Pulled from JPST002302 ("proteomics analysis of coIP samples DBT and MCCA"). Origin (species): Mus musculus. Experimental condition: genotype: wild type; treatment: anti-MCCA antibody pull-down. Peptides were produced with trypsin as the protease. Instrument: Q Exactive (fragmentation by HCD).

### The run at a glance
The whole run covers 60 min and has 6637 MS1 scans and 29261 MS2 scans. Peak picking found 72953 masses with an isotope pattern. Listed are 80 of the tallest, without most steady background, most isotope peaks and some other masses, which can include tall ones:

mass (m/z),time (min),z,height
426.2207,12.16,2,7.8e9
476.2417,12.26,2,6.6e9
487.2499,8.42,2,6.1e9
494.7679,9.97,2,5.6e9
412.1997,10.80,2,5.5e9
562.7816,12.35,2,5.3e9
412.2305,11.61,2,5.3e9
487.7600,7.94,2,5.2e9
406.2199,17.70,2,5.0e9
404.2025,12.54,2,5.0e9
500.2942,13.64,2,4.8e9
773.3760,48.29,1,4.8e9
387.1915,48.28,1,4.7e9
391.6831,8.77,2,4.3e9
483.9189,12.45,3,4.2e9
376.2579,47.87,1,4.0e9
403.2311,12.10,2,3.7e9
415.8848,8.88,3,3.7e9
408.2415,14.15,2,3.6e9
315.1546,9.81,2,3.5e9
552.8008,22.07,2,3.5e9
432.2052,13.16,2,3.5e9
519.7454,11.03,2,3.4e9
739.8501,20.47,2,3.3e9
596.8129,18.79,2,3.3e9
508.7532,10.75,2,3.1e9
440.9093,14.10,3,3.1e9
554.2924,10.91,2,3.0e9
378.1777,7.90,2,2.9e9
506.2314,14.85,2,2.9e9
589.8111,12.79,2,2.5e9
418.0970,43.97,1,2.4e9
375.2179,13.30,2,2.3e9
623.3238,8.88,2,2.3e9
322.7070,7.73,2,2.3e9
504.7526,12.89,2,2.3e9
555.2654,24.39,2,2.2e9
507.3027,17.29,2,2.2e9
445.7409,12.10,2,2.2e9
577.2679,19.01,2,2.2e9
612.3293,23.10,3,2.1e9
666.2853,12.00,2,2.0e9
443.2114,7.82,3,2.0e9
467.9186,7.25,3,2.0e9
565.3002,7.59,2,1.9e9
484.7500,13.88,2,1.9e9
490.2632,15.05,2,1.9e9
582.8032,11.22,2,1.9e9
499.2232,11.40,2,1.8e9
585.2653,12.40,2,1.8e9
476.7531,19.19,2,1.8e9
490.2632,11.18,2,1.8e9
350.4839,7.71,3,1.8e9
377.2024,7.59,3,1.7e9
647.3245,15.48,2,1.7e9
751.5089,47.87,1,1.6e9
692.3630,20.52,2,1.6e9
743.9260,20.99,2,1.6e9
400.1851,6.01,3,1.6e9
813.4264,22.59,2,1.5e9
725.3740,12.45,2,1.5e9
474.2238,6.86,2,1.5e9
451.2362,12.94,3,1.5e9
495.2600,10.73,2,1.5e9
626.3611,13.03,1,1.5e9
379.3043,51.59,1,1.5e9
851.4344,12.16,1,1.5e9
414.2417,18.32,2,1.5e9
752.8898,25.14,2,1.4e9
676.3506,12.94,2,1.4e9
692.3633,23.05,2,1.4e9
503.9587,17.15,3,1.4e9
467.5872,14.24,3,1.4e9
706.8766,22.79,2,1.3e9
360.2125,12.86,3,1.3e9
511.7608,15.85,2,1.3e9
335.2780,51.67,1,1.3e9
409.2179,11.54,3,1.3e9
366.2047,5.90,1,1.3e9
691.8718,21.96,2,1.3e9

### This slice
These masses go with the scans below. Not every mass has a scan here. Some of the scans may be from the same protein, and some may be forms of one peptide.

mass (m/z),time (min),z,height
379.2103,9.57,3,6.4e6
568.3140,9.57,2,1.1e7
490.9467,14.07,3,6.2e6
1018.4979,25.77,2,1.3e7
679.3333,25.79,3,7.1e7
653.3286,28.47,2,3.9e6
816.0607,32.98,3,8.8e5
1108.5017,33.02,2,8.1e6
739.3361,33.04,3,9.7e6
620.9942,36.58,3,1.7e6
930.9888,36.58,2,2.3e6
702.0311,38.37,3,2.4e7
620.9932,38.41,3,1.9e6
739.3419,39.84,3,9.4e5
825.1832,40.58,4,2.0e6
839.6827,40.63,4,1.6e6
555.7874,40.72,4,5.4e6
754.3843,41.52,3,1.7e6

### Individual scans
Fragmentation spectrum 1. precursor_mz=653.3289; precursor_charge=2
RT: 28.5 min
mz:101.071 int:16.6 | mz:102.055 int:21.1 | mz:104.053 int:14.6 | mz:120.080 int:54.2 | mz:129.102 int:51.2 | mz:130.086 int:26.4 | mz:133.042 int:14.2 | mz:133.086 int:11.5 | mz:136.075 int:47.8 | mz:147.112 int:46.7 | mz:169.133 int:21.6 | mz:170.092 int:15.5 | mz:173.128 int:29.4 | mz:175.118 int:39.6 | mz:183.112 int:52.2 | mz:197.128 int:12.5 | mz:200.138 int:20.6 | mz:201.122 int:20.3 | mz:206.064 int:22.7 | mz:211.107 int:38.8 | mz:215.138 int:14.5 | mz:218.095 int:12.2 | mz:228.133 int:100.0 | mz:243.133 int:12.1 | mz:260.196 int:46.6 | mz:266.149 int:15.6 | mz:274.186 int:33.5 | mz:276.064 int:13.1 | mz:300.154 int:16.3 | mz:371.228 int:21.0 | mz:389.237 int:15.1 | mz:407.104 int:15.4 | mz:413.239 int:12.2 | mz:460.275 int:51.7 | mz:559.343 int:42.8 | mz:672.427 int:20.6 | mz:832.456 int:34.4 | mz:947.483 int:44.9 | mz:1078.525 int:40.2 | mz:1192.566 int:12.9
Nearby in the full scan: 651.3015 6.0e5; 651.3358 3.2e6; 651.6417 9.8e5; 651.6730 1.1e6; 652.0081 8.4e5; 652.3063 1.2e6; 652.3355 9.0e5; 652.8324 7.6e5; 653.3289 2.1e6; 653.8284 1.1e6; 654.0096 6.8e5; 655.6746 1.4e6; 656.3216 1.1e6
Call: LNMDC[+57.0215]IVAEIK
How sure: 0.99
Competing matches: none
Assignments: 102.055: immonium E; 104.053: immonium M; 129.102: y1-H2O; 130.086: y1-NH3; 133.042: immonium C(cam); 147.112: y1; 200.138: a2; 211.107: b2-NH3; 215.138: internal EI-CO; 228.133: b2; 243.133: internal EI; 260.196: y2; 276.064: internal DC[+57.0215]; 300.154: internal VAE; 371.228: y3-H2O; 389.237: y3; 407.104: internal MDC[+57.0215]; 413.239: internal IVAE; 460.275: y4; 559.343: y5; 672.427: y6; 832.456: y7; 947.483: y8; 1078.525: y9; 1192.566: y10

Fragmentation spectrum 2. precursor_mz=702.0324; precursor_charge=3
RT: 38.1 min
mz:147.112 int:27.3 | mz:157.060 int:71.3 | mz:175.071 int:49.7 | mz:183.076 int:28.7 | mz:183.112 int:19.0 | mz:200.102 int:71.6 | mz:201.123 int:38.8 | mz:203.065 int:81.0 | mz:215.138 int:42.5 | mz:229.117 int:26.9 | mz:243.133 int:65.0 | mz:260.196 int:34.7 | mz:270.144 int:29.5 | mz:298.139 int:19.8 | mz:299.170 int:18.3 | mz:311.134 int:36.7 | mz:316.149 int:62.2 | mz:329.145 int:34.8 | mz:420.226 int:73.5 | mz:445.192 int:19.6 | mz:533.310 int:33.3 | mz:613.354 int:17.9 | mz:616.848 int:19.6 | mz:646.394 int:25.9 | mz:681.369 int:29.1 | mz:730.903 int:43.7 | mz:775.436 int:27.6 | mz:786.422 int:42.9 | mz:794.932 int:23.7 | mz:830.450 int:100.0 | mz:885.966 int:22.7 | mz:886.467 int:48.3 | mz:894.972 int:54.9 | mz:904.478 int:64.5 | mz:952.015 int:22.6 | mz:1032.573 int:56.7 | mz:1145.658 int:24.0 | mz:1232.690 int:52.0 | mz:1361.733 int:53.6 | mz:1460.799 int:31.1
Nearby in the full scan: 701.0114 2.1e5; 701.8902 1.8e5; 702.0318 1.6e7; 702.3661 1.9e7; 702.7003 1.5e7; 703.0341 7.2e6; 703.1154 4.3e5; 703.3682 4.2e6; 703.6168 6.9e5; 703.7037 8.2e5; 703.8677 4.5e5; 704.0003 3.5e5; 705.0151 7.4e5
Call: SDLEAQVESLKEELLC[+57.0215]LK
How sure: 0.50
Competing matches: SDLEAQVESLKEELIC[+57.0215]LK [0.50]
Assignments for the leading candidate: 147.112: y1; 175.071: a2; 183.112: internal SL-H2O; 200.102: internal AQ; 201.123: internal SL; 203.065: b2; 215.138: internal LE-CO; 229.117: internal DL; 243.133: internal LE; 260.196: y2; 298.139: b3-H2O; 299.170: internal AQV; 311.134: internal EAQ-H2O; 316.149: b3; 329.145: internal EAQ; 420.226: y3; 445.192: b4; 533.310: y4; 616.848: y10 2+; 646.394: y5; 681.369: y11 2+; 730.903: y12 2+; 775.436: y6; 786.422: y13-NH3 2+; 794.932: y13 2+; 830.450: y14 2+; 885.966: y15-H2O 2+; 886.467: y7-H2O; 894.972: y15 2+; 904.478: y7; 1032.573: y8; 1145.658: y9; 1232.690: y10; 1361.733: y11; 1460.799: y12

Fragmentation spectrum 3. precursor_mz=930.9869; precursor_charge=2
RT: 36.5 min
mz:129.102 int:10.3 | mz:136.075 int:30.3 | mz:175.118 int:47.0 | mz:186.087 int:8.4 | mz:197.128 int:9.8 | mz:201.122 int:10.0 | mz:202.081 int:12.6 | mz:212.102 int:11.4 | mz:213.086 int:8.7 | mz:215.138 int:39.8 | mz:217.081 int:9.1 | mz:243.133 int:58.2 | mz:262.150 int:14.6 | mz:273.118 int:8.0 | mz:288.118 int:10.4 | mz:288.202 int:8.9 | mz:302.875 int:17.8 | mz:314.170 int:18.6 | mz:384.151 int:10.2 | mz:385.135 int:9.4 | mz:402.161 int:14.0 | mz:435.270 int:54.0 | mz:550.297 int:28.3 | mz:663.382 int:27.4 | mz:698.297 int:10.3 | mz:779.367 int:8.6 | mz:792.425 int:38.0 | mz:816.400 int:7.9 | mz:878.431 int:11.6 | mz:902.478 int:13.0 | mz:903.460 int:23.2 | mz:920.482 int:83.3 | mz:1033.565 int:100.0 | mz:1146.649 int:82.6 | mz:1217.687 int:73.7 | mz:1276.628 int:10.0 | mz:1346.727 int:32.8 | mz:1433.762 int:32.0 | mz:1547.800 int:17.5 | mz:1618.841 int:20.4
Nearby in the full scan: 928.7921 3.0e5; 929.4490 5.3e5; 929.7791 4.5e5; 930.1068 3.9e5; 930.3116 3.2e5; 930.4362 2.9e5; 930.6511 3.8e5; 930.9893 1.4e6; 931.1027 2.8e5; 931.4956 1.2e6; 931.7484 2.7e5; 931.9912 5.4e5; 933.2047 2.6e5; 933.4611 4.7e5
Call: LEANSEALIQEIDFLR
How sure: 0.99
Competing matches: none
Assignments: 175.118: y1; 186.087: internal AN; 202.081: internal NS; 215.138: a2; 217.081: internal SE; 243.133: b2; 273.118: internal ANS; 288.118: internal SEA; 288.202: y2; 314.170: b3; 402.161: internal EANS; 435.270: y3; 550.297: y4; 663.382: y5; 698.297: b7-NH3; 792.425: y6; 902.478: y7-H2O; 903.460: y7-NH3; 920.482: y7; 1033.565: y8; 1146.649: y9; 1217.687: y10; 1346.727: y11; 1433.762: y12; 1547.800: y13; 1618.841: y14

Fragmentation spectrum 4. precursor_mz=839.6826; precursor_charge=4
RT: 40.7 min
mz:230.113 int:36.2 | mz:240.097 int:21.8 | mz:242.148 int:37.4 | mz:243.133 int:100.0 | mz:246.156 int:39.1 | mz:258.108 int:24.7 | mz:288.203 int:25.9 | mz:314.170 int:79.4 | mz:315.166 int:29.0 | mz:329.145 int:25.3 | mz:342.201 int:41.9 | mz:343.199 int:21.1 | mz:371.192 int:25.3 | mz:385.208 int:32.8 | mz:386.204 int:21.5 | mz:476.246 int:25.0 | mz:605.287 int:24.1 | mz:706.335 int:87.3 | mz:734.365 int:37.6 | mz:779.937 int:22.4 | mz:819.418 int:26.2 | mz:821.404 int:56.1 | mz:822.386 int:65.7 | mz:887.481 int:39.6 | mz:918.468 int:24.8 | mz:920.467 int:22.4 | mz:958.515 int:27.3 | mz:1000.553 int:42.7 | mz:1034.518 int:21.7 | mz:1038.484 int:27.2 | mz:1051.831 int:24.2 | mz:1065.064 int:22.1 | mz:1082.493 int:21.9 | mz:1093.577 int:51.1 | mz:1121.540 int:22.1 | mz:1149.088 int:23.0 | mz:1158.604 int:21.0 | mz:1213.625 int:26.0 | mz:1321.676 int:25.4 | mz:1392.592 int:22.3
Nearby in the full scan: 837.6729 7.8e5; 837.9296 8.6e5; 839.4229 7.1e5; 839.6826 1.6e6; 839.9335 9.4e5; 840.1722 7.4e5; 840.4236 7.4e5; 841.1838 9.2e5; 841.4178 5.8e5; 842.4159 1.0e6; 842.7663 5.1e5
Call: LEGAIAQAEQQGEAALTDAKC[+57.0215]KLAGLEEALQK isolated at M+1
How sure: 0.50
Competing matches: none
Assignments: 243.133: b2; 343.199: a4; 371.192: b4; 779.937: y14 2+; 887.481: y8; 958.515: y9

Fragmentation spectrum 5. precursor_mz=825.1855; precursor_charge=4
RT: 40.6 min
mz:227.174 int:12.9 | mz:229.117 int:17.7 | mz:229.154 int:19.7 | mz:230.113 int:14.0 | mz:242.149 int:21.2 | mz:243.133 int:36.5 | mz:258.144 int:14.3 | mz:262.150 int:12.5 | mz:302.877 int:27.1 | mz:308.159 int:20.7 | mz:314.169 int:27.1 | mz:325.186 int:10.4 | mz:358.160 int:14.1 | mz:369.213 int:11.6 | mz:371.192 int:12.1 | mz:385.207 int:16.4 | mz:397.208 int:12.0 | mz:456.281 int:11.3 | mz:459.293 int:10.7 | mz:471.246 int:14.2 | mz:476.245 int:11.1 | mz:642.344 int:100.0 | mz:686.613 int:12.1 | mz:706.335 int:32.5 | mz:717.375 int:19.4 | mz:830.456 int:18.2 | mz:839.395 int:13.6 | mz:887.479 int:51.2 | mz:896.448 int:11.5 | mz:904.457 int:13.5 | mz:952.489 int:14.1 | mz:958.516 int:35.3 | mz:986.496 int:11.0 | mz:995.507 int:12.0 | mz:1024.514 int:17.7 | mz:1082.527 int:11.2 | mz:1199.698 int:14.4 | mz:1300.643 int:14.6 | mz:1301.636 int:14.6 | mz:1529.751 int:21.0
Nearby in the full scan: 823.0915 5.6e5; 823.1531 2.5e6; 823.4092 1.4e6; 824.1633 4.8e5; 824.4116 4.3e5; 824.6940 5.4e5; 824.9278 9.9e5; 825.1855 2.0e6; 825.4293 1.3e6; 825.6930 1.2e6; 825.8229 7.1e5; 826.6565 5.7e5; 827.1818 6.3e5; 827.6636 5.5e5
Call: LEGAIAQAEQQGEAALTDAKCKLAGLEEALQK
How sure: 0.90
Competing matches: none
Assignments: 242.149: internal GAI; 243.133: b2; 258.144: y2-NH3; 314.169: internal EAL; 371.192: b4; 385.207: internal EAAL; 459.293: y4; 471.246: y9-NH3 2+; 717.375: y6; 830.456: y7; 887.479: y8; 958.516: y9; 1199.698: y11

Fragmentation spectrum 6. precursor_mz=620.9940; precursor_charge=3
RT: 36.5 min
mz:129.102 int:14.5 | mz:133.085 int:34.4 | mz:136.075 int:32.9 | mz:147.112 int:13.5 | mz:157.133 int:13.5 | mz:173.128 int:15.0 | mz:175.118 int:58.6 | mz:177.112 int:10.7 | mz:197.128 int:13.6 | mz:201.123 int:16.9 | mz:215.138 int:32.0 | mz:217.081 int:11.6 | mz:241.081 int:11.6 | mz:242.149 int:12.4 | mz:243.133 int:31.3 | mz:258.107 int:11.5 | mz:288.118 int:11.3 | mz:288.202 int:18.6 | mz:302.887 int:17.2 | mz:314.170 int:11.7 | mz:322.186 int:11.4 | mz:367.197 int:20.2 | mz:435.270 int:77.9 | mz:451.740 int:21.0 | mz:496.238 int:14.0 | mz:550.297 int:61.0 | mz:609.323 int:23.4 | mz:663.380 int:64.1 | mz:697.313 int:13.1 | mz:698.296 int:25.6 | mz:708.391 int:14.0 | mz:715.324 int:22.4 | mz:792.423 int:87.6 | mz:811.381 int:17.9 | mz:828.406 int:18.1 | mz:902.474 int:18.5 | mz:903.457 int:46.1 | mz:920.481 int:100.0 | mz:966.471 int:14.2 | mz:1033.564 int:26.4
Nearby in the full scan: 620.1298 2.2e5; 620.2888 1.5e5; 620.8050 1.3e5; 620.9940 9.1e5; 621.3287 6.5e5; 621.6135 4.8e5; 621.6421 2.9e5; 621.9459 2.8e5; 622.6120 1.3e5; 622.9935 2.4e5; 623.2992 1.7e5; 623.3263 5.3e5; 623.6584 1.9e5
Same neutral mass as scan 3, at another charge and at about the same time. Shared peaks include that scan's y1, y2, y3, y4, y5, y6, y7 and y8.
Call: LEANSEALIQEIDFLR
How sure: 0.99
Competing matches: none
Assignments: 175.118: y1; 215.138: a2; 217.081: internal SE; 242.149: internal IQ; 243.133: b2; 258.107: internal QE; 288.118: internal SEA; 288.202: y2; 314.170: b3; 435.270: y3; 451.740: y7-H2O 2+; 550.297: y4; 663.380: y5; 697.313: b7-H2O; 698.296: b7-NH3; 715.324: b7; 792.423: y6; 811.381: b8-NH3; 828.406: b8; 902.474: y7-H2O; 903.457: y7-NH3; 920.481: y7; 1033.564: y8

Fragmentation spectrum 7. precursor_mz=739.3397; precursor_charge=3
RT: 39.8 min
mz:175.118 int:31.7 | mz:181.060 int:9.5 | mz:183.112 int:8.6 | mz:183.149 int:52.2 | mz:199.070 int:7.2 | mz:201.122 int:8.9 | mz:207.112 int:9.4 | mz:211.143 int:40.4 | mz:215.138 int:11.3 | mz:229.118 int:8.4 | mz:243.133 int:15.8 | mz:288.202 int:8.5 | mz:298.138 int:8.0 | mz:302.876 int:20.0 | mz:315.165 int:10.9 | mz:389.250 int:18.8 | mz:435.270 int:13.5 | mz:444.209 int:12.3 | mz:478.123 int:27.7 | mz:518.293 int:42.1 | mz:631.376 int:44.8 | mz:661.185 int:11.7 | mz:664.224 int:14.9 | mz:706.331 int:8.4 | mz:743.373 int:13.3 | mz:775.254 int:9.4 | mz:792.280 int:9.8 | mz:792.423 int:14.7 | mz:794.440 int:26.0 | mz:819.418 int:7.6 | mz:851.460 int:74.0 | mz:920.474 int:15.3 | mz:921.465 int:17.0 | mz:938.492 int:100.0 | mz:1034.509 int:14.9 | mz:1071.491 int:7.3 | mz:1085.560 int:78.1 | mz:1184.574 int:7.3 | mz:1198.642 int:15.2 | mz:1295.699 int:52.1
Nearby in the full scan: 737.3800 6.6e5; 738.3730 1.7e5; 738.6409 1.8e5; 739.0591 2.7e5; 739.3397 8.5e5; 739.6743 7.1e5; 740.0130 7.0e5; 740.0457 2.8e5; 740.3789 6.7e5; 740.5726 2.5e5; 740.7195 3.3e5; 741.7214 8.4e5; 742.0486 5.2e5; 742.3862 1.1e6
Call: [+27.9949]-C[+57.0215]C[+57.0215]ESNLEPLFSGYIETLR
How sure: 0.60
Competing matches: C[+57.0215]C[+57.0215]ES[+27.9949]NLEPLFSGYIETLR [0.30]
Assignments for the leading candidate: 175.118: y1; 183.149: internal PL-CO; 211.143: internal PL; 215.138: internal TL; 243.133: internal LE; 288.202: y2; 315.165: internal SNL; 389.250: y3; 444.209: internal ESNL; 518.293: y4; 631.376: y5; 794.440: y6; 851.460: y7; 920.474: y8-H2O; 921.465: y8-NH3; 938.492: y8; 1085.560: y9; 1198.642: y10; 1295.699: y11

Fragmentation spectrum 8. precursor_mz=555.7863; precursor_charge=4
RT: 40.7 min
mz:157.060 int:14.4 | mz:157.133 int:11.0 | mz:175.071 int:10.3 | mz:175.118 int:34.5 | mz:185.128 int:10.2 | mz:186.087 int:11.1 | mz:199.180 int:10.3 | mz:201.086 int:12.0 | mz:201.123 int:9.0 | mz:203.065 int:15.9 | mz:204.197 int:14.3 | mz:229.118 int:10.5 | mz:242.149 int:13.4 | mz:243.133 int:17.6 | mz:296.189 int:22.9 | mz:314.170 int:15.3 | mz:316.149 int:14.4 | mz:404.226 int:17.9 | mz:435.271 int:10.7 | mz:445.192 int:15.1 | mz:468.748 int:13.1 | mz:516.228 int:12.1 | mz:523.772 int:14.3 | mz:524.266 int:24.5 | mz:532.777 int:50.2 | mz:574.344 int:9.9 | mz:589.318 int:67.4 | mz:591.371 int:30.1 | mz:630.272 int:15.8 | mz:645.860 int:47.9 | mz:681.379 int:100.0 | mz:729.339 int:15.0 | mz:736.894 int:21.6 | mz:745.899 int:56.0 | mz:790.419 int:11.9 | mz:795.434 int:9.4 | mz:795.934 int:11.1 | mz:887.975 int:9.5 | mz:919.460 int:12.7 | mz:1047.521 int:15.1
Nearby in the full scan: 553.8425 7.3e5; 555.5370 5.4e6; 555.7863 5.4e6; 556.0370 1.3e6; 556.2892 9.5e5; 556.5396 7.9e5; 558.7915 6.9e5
Call: SDLEANVEALIQETDFLRR isolated at M+1
How sure: 0.99
Competing matches: none
Assignments: 157.133: internal AL-CO; 175.071: a2; 175.118: y1; 185.128: internal AL; 186.087: internal AN; 201.086: internal EA; 201.123: internal DL-CO; 203.065: b2; 229.118: internal DL; 242.149: internal IQ; 243.133: internal LE; 296.189: y4 2+; 314.170: internal LEA; 316.149: b3; 404.226: y6 2+; 445.192: b4; 468.748: y7 2+; 516.228: b5; 523.772: y8-H2O 2+; 524.266: y8-NH3 2+; 532.777: y8 2+; 574.344: y4-NH3; 589.318: y9 2+; 591.371: y4; 630.272: b6; 645.860: y10 2+; 681.379: y11 2+; 729.339: b7; 736.894: y12-H2O 2+; 745.899: y12 2+; 790.419: y6-NH3; 795.434: y13 2+; 795.934: y13 2+ 13C; 887.975: y15 2+; 919.460: y7-NH3; 1047.521: y8-NH3

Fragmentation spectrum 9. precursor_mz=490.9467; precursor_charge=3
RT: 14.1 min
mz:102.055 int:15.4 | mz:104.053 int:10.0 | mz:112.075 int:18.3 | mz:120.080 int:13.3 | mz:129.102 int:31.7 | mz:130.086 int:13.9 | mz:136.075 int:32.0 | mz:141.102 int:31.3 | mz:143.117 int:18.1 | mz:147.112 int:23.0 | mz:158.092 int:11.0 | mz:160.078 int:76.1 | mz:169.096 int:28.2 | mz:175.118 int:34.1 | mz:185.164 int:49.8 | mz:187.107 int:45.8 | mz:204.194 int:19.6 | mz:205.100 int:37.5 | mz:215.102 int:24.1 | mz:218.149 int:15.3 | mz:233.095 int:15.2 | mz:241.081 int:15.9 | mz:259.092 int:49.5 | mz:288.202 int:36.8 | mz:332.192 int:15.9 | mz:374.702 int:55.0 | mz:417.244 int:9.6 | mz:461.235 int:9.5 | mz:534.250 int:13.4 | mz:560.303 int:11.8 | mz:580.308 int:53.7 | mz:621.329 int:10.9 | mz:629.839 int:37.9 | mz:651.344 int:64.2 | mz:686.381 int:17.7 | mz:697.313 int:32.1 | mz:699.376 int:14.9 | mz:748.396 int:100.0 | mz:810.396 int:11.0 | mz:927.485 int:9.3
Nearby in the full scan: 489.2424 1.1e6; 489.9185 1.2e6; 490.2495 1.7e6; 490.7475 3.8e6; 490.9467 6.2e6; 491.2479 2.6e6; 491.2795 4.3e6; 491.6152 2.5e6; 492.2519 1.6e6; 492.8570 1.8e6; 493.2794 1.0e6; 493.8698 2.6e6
Call: VIQRLTAEVENAK
How sure: 0.99
Competing matches: none
Assignments: 102.055: immonium E; 129.102: y1-H2O; 130.086: y1-NH3; 147.112: y1; 185.164: a2; 218.149: y2; 332.192: y3; 461.235: y4; 560.303: y5; 621.329: y11-NH3 2+; 629.839: y11 2+; 686.381: y12 2+

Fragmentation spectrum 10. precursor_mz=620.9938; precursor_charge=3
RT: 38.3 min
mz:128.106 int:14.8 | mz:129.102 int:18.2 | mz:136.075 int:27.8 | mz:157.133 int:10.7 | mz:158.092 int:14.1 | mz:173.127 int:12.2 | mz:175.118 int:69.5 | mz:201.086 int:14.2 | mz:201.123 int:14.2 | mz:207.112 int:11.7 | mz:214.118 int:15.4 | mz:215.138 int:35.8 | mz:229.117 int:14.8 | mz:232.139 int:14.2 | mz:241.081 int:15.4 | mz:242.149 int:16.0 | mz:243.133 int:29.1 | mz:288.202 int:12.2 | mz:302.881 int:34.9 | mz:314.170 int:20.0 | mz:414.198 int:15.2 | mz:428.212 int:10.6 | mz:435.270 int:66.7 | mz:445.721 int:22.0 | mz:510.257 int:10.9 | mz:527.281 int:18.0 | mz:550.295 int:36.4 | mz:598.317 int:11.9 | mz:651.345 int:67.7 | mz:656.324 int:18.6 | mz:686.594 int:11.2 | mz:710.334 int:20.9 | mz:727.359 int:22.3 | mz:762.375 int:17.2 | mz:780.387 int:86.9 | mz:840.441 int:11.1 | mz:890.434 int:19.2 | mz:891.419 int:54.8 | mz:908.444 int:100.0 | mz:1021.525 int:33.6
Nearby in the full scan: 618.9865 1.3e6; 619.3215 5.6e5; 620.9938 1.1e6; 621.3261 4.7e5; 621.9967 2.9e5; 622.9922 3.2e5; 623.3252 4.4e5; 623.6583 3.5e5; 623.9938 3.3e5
Call: LEANVEALIQETDFLR
How sure: 0.99
Competing matches: none
Assignments: 158.092: y1-NH3; 175.118: y1; 201.086: internal EA; 201.123: internal VE-CO; 214.118: internal NV; 215.138: a2; 229.117: internal VE; 242.149: internal IQ; 243.133: b2; 288.202: y2; 314.170: b3; 414.198: internal EANV; 428.212: b4; 435.270: y3; 445.721: y7-H2O 2+; 510.257: b5-NH3; 527.281: b5; 550.295: y4; 651.345: y5; 656.324: b6; 710.334: b7-NH3; 727.359: b7; 762.375: y6-H2O; 780.387: y6; 840.441: b8; 890.434: y7-H2O; 891.419: y7-NH3; 908.444: y7; 1021.525: y8

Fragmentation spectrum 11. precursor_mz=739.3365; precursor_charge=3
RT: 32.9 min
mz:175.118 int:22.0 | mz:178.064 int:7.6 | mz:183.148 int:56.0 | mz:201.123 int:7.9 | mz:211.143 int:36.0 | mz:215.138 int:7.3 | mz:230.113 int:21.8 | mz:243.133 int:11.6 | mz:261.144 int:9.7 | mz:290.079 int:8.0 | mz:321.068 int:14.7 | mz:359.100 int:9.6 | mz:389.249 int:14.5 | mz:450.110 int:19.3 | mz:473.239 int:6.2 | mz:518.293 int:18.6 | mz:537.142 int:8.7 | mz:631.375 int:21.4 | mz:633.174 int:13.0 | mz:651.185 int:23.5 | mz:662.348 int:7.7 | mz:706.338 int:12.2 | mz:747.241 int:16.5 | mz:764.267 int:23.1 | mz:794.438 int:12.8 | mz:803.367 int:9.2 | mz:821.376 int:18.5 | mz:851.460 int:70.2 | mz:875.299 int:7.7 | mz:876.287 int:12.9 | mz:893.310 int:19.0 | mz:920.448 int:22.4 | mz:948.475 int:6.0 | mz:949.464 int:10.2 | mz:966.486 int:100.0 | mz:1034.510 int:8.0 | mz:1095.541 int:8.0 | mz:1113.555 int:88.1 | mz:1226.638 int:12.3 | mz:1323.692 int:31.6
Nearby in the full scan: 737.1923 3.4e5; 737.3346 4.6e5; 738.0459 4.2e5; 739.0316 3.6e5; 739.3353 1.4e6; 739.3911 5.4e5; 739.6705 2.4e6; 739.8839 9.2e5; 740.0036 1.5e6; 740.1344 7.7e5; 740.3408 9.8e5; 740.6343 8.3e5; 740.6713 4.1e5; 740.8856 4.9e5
Call: C[+57.0215]C[+57.0215]ESNLEPLFS[+27.9949]GYIETLR
How sure: 0.90
Competing matches: none
Assignments: 175.118: y1; 183.148: internal PL-CO; 211.143: internal PL; 215.138: internal TL; 243.133: internal LE; 290.079: internal C[+57.0215]E; 321.068: b2; 389.249: y3; 450.110: b3; 473.239: internal PLFS[+27.9949]; 518.293: y4; 537.142: b4; 631.375: y5; 633.174: b5-H2O; 651.185: b5; 662.348: y11 2+; 747.241: b6-NH3; 764.267: b6; 794.438: y6; 851.460: y7; 875.299: b7-H2O; 876.287: b7-NH3; 893.310: b7; 948.475: y16 2+; 949.464: y8-NH3; 966.486: y8; 1095.541: y9-H2O; 1113.555: y9; 1226.638: y10; 1323.692: y11

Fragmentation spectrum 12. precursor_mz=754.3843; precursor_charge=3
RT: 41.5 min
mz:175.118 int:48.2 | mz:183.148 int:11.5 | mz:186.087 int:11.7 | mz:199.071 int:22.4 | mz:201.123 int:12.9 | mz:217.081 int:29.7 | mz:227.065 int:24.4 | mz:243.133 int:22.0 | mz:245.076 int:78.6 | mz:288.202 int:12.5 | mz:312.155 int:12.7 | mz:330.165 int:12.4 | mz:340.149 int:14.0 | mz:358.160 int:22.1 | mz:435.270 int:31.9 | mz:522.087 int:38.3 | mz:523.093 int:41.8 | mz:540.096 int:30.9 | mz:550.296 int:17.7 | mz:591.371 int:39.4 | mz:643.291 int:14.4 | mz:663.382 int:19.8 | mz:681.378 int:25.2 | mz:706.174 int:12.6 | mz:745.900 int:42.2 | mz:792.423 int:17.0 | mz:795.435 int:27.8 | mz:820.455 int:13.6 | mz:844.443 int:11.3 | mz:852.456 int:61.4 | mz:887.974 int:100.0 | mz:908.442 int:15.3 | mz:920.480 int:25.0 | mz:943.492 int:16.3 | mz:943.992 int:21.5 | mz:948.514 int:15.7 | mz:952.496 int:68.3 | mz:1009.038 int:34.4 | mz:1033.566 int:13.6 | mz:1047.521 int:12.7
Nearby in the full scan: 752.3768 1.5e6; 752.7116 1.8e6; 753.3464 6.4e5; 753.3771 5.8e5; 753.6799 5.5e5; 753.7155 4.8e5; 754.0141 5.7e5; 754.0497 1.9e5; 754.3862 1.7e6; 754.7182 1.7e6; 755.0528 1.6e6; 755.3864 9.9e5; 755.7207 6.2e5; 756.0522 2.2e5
Call: [+42.0106]-SDLEANVEALIQETDFLRR
How sure: 0.85
Competing matches: none
Assignments: 175.118: y1; 186.087: internal AN; 217.081: a2; 227.065: b2-H2O; 243.133: internal LE; 245.076: b2; 330.165: a3; 340.149: b3-H2O; 358.160: b3; 591.371: y4; 681.378: y11 2+; 745.900: y12 2+; 795.435: y13 2+; 852.456: y14 2+; 887.974: y15 2+; 943.492: y16-H2O 2+; 943.992: y16-H2O 2+ 13C; 952.496: y16 2+; 1009.038: y17 2+; 1047.521: y8-NH3

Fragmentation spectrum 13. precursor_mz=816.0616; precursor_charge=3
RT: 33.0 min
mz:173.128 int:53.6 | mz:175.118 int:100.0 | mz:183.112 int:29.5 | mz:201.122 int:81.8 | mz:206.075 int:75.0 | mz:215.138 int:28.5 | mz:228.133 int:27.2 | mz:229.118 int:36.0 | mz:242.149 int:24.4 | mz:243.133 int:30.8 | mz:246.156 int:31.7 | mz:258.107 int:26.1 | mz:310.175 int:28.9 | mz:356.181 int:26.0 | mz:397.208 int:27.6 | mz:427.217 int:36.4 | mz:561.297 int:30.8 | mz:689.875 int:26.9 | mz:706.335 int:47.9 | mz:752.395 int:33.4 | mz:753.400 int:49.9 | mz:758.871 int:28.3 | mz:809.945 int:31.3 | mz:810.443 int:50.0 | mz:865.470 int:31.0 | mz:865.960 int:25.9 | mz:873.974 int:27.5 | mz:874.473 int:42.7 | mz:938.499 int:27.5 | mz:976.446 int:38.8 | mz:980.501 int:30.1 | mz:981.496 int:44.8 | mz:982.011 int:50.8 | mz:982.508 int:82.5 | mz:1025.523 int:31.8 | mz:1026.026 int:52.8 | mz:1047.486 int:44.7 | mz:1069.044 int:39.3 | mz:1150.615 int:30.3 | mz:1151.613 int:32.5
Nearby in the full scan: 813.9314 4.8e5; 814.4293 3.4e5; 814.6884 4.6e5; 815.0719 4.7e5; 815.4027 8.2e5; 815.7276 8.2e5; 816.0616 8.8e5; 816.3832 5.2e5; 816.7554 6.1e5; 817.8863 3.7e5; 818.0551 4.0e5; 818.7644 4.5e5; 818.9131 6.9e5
Call: QYQEVMN[+0.9840]C[+57.0215]KLGLDIEIATYR isolated at M+1
How sure: 0.40
Competing matches: Q[+0.9840]YQEVMNC[+57.0215]KLGLDIEIATYR isolated at M+1 [0.15]; QYQ[+0.9840]EVMNC[+57.0215]KLGLDIEIATYR isolated at M+1 [0.15]
Assignments for the leading candidate: 175.118: y1; 752.395: y6; 753.400: y6 13C; 865.470: y7; 980.501: y8; 981.496: y8 13C; 1150.615: y10; 1151.613: y10 13C

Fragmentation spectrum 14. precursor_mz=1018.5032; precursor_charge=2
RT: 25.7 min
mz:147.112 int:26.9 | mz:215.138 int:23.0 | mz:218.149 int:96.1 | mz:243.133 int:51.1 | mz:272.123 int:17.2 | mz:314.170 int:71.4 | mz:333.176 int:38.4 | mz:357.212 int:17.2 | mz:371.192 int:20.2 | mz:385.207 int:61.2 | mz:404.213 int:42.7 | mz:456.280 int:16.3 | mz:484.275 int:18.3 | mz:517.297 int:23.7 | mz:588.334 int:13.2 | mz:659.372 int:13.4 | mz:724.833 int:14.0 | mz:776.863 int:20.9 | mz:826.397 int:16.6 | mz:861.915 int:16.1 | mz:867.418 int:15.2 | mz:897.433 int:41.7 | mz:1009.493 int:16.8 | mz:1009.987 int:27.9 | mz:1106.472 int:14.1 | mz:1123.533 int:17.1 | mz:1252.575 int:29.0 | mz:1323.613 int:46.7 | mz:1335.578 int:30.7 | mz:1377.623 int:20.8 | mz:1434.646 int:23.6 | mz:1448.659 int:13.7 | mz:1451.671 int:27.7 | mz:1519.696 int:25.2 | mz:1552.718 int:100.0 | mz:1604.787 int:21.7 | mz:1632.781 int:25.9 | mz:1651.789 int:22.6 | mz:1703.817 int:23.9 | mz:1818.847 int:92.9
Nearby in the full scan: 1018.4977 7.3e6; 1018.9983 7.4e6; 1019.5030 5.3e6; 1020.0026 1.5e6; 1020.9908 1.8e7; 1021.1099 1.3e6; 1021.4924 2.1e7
Call: LEGAIAQAEQQGEAALTDAK, carrying a sodium ion in place of a proton (+21.982 Da) at an undetermined site
How sure: 0.40
Competing matches: none
Assignments: 147.112: y1; 215.138: a2; 218.149: y2; 243.133: b2; 333.176: y3; 357.212: internal AALT; 371.192: b4; 456.280: a5; 484.275: b5; 776.863: y15 2+; 897.433: y9; 1009.493: precursor-H2O 2+; 1009.987: precursor-NH3 2+; 1552.718: y15; 1703.817: b17; 1818.847: b18

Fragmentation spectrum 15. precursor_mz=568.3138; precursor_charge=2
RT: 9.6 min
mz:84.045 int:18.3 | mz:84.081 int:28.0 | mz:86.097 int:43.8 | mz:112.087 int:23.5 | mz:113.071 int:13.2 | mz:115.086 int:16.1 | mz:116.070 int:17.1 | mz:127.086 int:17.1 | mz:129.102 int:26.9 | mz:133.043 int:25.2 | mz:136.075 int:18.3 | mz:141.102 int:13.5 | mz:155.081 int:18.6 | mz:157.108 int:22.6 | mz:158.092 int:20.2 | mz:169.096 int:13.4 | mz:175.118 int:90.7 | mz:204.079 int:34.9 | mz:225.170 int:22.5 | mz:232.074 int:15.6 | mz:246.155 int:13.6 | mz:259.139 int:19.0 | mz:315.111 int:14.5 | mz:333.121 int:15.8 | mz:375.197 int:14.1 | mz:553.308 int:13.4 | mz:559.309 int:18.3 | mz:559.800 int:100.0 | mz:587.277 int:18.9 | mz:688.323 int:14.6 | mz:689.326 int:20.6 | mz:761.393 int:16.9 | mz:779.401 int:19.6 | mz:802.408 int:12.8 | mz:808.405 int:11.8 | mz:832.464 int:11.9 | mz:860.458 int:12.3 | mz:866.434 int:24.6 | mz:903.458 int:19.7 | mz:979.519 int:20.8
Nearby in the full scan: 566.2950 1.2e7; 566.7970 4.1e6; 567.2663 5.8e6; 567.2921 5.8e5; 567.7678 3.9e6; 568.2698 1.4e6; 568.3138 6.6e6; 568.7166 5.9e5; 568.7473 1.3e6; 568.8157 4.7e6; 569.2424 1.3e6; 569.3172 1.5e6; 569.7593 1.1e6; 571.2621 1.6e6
Call: RISPGYSVTR
How sure: 0.99
Competing matches: none
Assignments: 86.097: immonium L/I; 112.087: immonium R-NH3; 127.086: internal PG-CO; 136.075: immonium Y; 155.081: internal PG; 157.108: y1-H2O; 158.092: y1-NH3; 175.118: y1; 259.139: y2-NH3; 559.309: precursor-H2O 2+; 559.800: precursor-NH3 2+; 761.393: b7; 779.401: y7; 832.464: a8; 860.458: b8; 866.434: y8; 979.519: y9

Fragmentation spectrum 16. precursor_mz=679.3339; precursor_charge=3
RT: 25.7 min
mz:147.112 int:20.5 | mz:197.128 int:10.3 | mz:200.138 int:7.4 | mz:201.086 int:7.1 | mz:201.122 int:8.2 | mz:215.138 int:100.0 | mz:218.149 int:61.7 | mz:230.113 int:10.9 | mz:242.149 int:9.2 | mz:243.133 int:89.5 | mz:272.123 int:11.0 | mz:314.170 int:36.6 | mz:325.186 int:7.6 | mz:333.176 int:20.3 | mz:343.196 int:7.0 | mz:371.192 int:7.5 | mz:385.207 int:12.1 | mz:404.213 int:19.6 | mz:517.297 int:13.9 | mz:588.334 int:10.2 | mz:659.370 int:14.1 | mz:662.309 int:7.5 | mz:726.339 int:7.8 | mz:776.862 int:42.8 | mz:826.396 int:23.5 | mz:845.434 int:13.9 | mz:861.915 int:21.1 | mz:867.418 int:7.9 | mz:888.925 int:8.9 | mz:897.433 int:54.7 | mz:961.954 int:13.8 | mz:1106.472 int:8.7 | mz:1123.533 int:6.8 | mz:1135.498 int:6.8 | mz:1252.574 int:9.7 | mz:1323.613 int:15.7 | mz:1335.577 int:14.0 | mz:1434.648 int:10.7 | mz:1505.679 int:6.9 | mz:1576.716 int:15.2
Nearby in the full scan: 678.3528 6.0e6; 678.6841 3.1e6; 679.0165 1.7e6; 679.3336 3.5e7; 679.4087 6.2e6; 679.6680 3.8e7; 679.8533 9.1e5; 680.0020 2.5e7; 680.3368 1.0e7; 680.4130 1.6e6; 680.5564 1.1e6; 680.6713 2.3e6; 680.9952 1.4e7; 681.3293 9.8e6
Call: LEGAIAQAEQQGEAALTDAK + a sodium ion in place of a proton (+21.982 Da) (site open)
How sure: 0.40
Competing matches: none
Assignments: 147.112: y1; 200.138: y2-H2O; 201.086: internal AE; 201.122: y2-NH3; 215.138: a2; 218.149: y2; 242.149: internal GAI; 243.133: b2; 333.176: y3; 343.196: a4; 371.192: b4; 776.862: y15 2+; 888.925: y18-NH3 2+; 897.433: y9; 961.954: y19 2+

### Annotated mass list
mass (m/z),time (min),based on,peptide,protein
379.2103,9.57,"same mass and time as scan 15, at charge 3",RISPGYSVTR,-
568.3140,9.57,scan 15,RISPGYSVTR,-
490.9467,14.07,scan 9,VIQRLTAEVENAK,-
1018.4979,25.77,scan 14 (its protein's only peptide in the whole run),LEGAIAQAEQQGEAALTDAK with a sodium ion in place of a proton (+21.982 Da) (unlocalised) (only a guess),"Krt82 (or a close relative), a contaminant, if the peptide is right (rests on one peptide)"
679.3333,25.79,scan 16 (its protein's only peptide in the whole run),"LEGAIAQAEQQGEAALTDAK and a sodium ion in place of a proton (+21.982 Da), position not fixed by the fragments (only a guess)","Krt82 (or a close relative), a contaminant, if the peptide is right (rests on one peptide)"
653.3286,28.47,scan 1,LNMDC[+57.0215]IVAEIK,-
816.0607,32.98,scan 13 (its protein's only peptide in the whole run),QYQEVMN[+0.9840]C[+57.0215]KLGLDIEIATYR isolated at M+1 (only a guess),"Krt82 (or a close relative), a contaminant, if the peptide is right (rests on one peptide)"
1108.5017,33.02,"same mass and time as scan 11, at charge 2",C[+57.0215]C[+57.0215]ESNLEPLFS[+27.9949]GYIETLR,-
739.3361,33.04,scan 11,C[+57.0215]C[+57.0215]ESNLEPLFS[+27.9949]GYIETLR,-
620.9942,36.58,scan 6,LEANSEALIQEIDFLR,-
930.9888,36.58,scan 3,LEANSEALIQEIDFLR,-
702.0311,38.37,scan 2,SDLEAQVESLKEELLC[+57.0215]LK (I or L uncertain),-
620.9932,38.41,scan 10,LEANVEALIQETDFLR,-
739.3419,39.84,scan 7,[+27.9949]-C[+57.0215]C[+57.0215]ESNLEPLFSGYIETLR (site uncertain),-
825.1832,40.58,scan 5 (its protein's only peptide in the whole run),LEGAIAQAEQQGEAALTDAKCKLAGLEEALQK,"Krt82 (or a close relative), a contaminant (rests on one peptide)"
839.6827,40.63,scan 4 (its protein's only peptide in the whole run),LEGAIAQAEQQGEAALTDAKC[+57.0215]KLAGLEEALQK isolated at M+1 (uncertain),"Krt82 (or a close relative), a contaminant, if the peptide is right (rests on one peptide)"
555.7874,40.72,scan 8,SDLEANVEALIQETDFLRR isolated at M+1,-
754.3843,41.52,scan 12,[+42.0106]-SDLEANVEALIQETDFLRR,-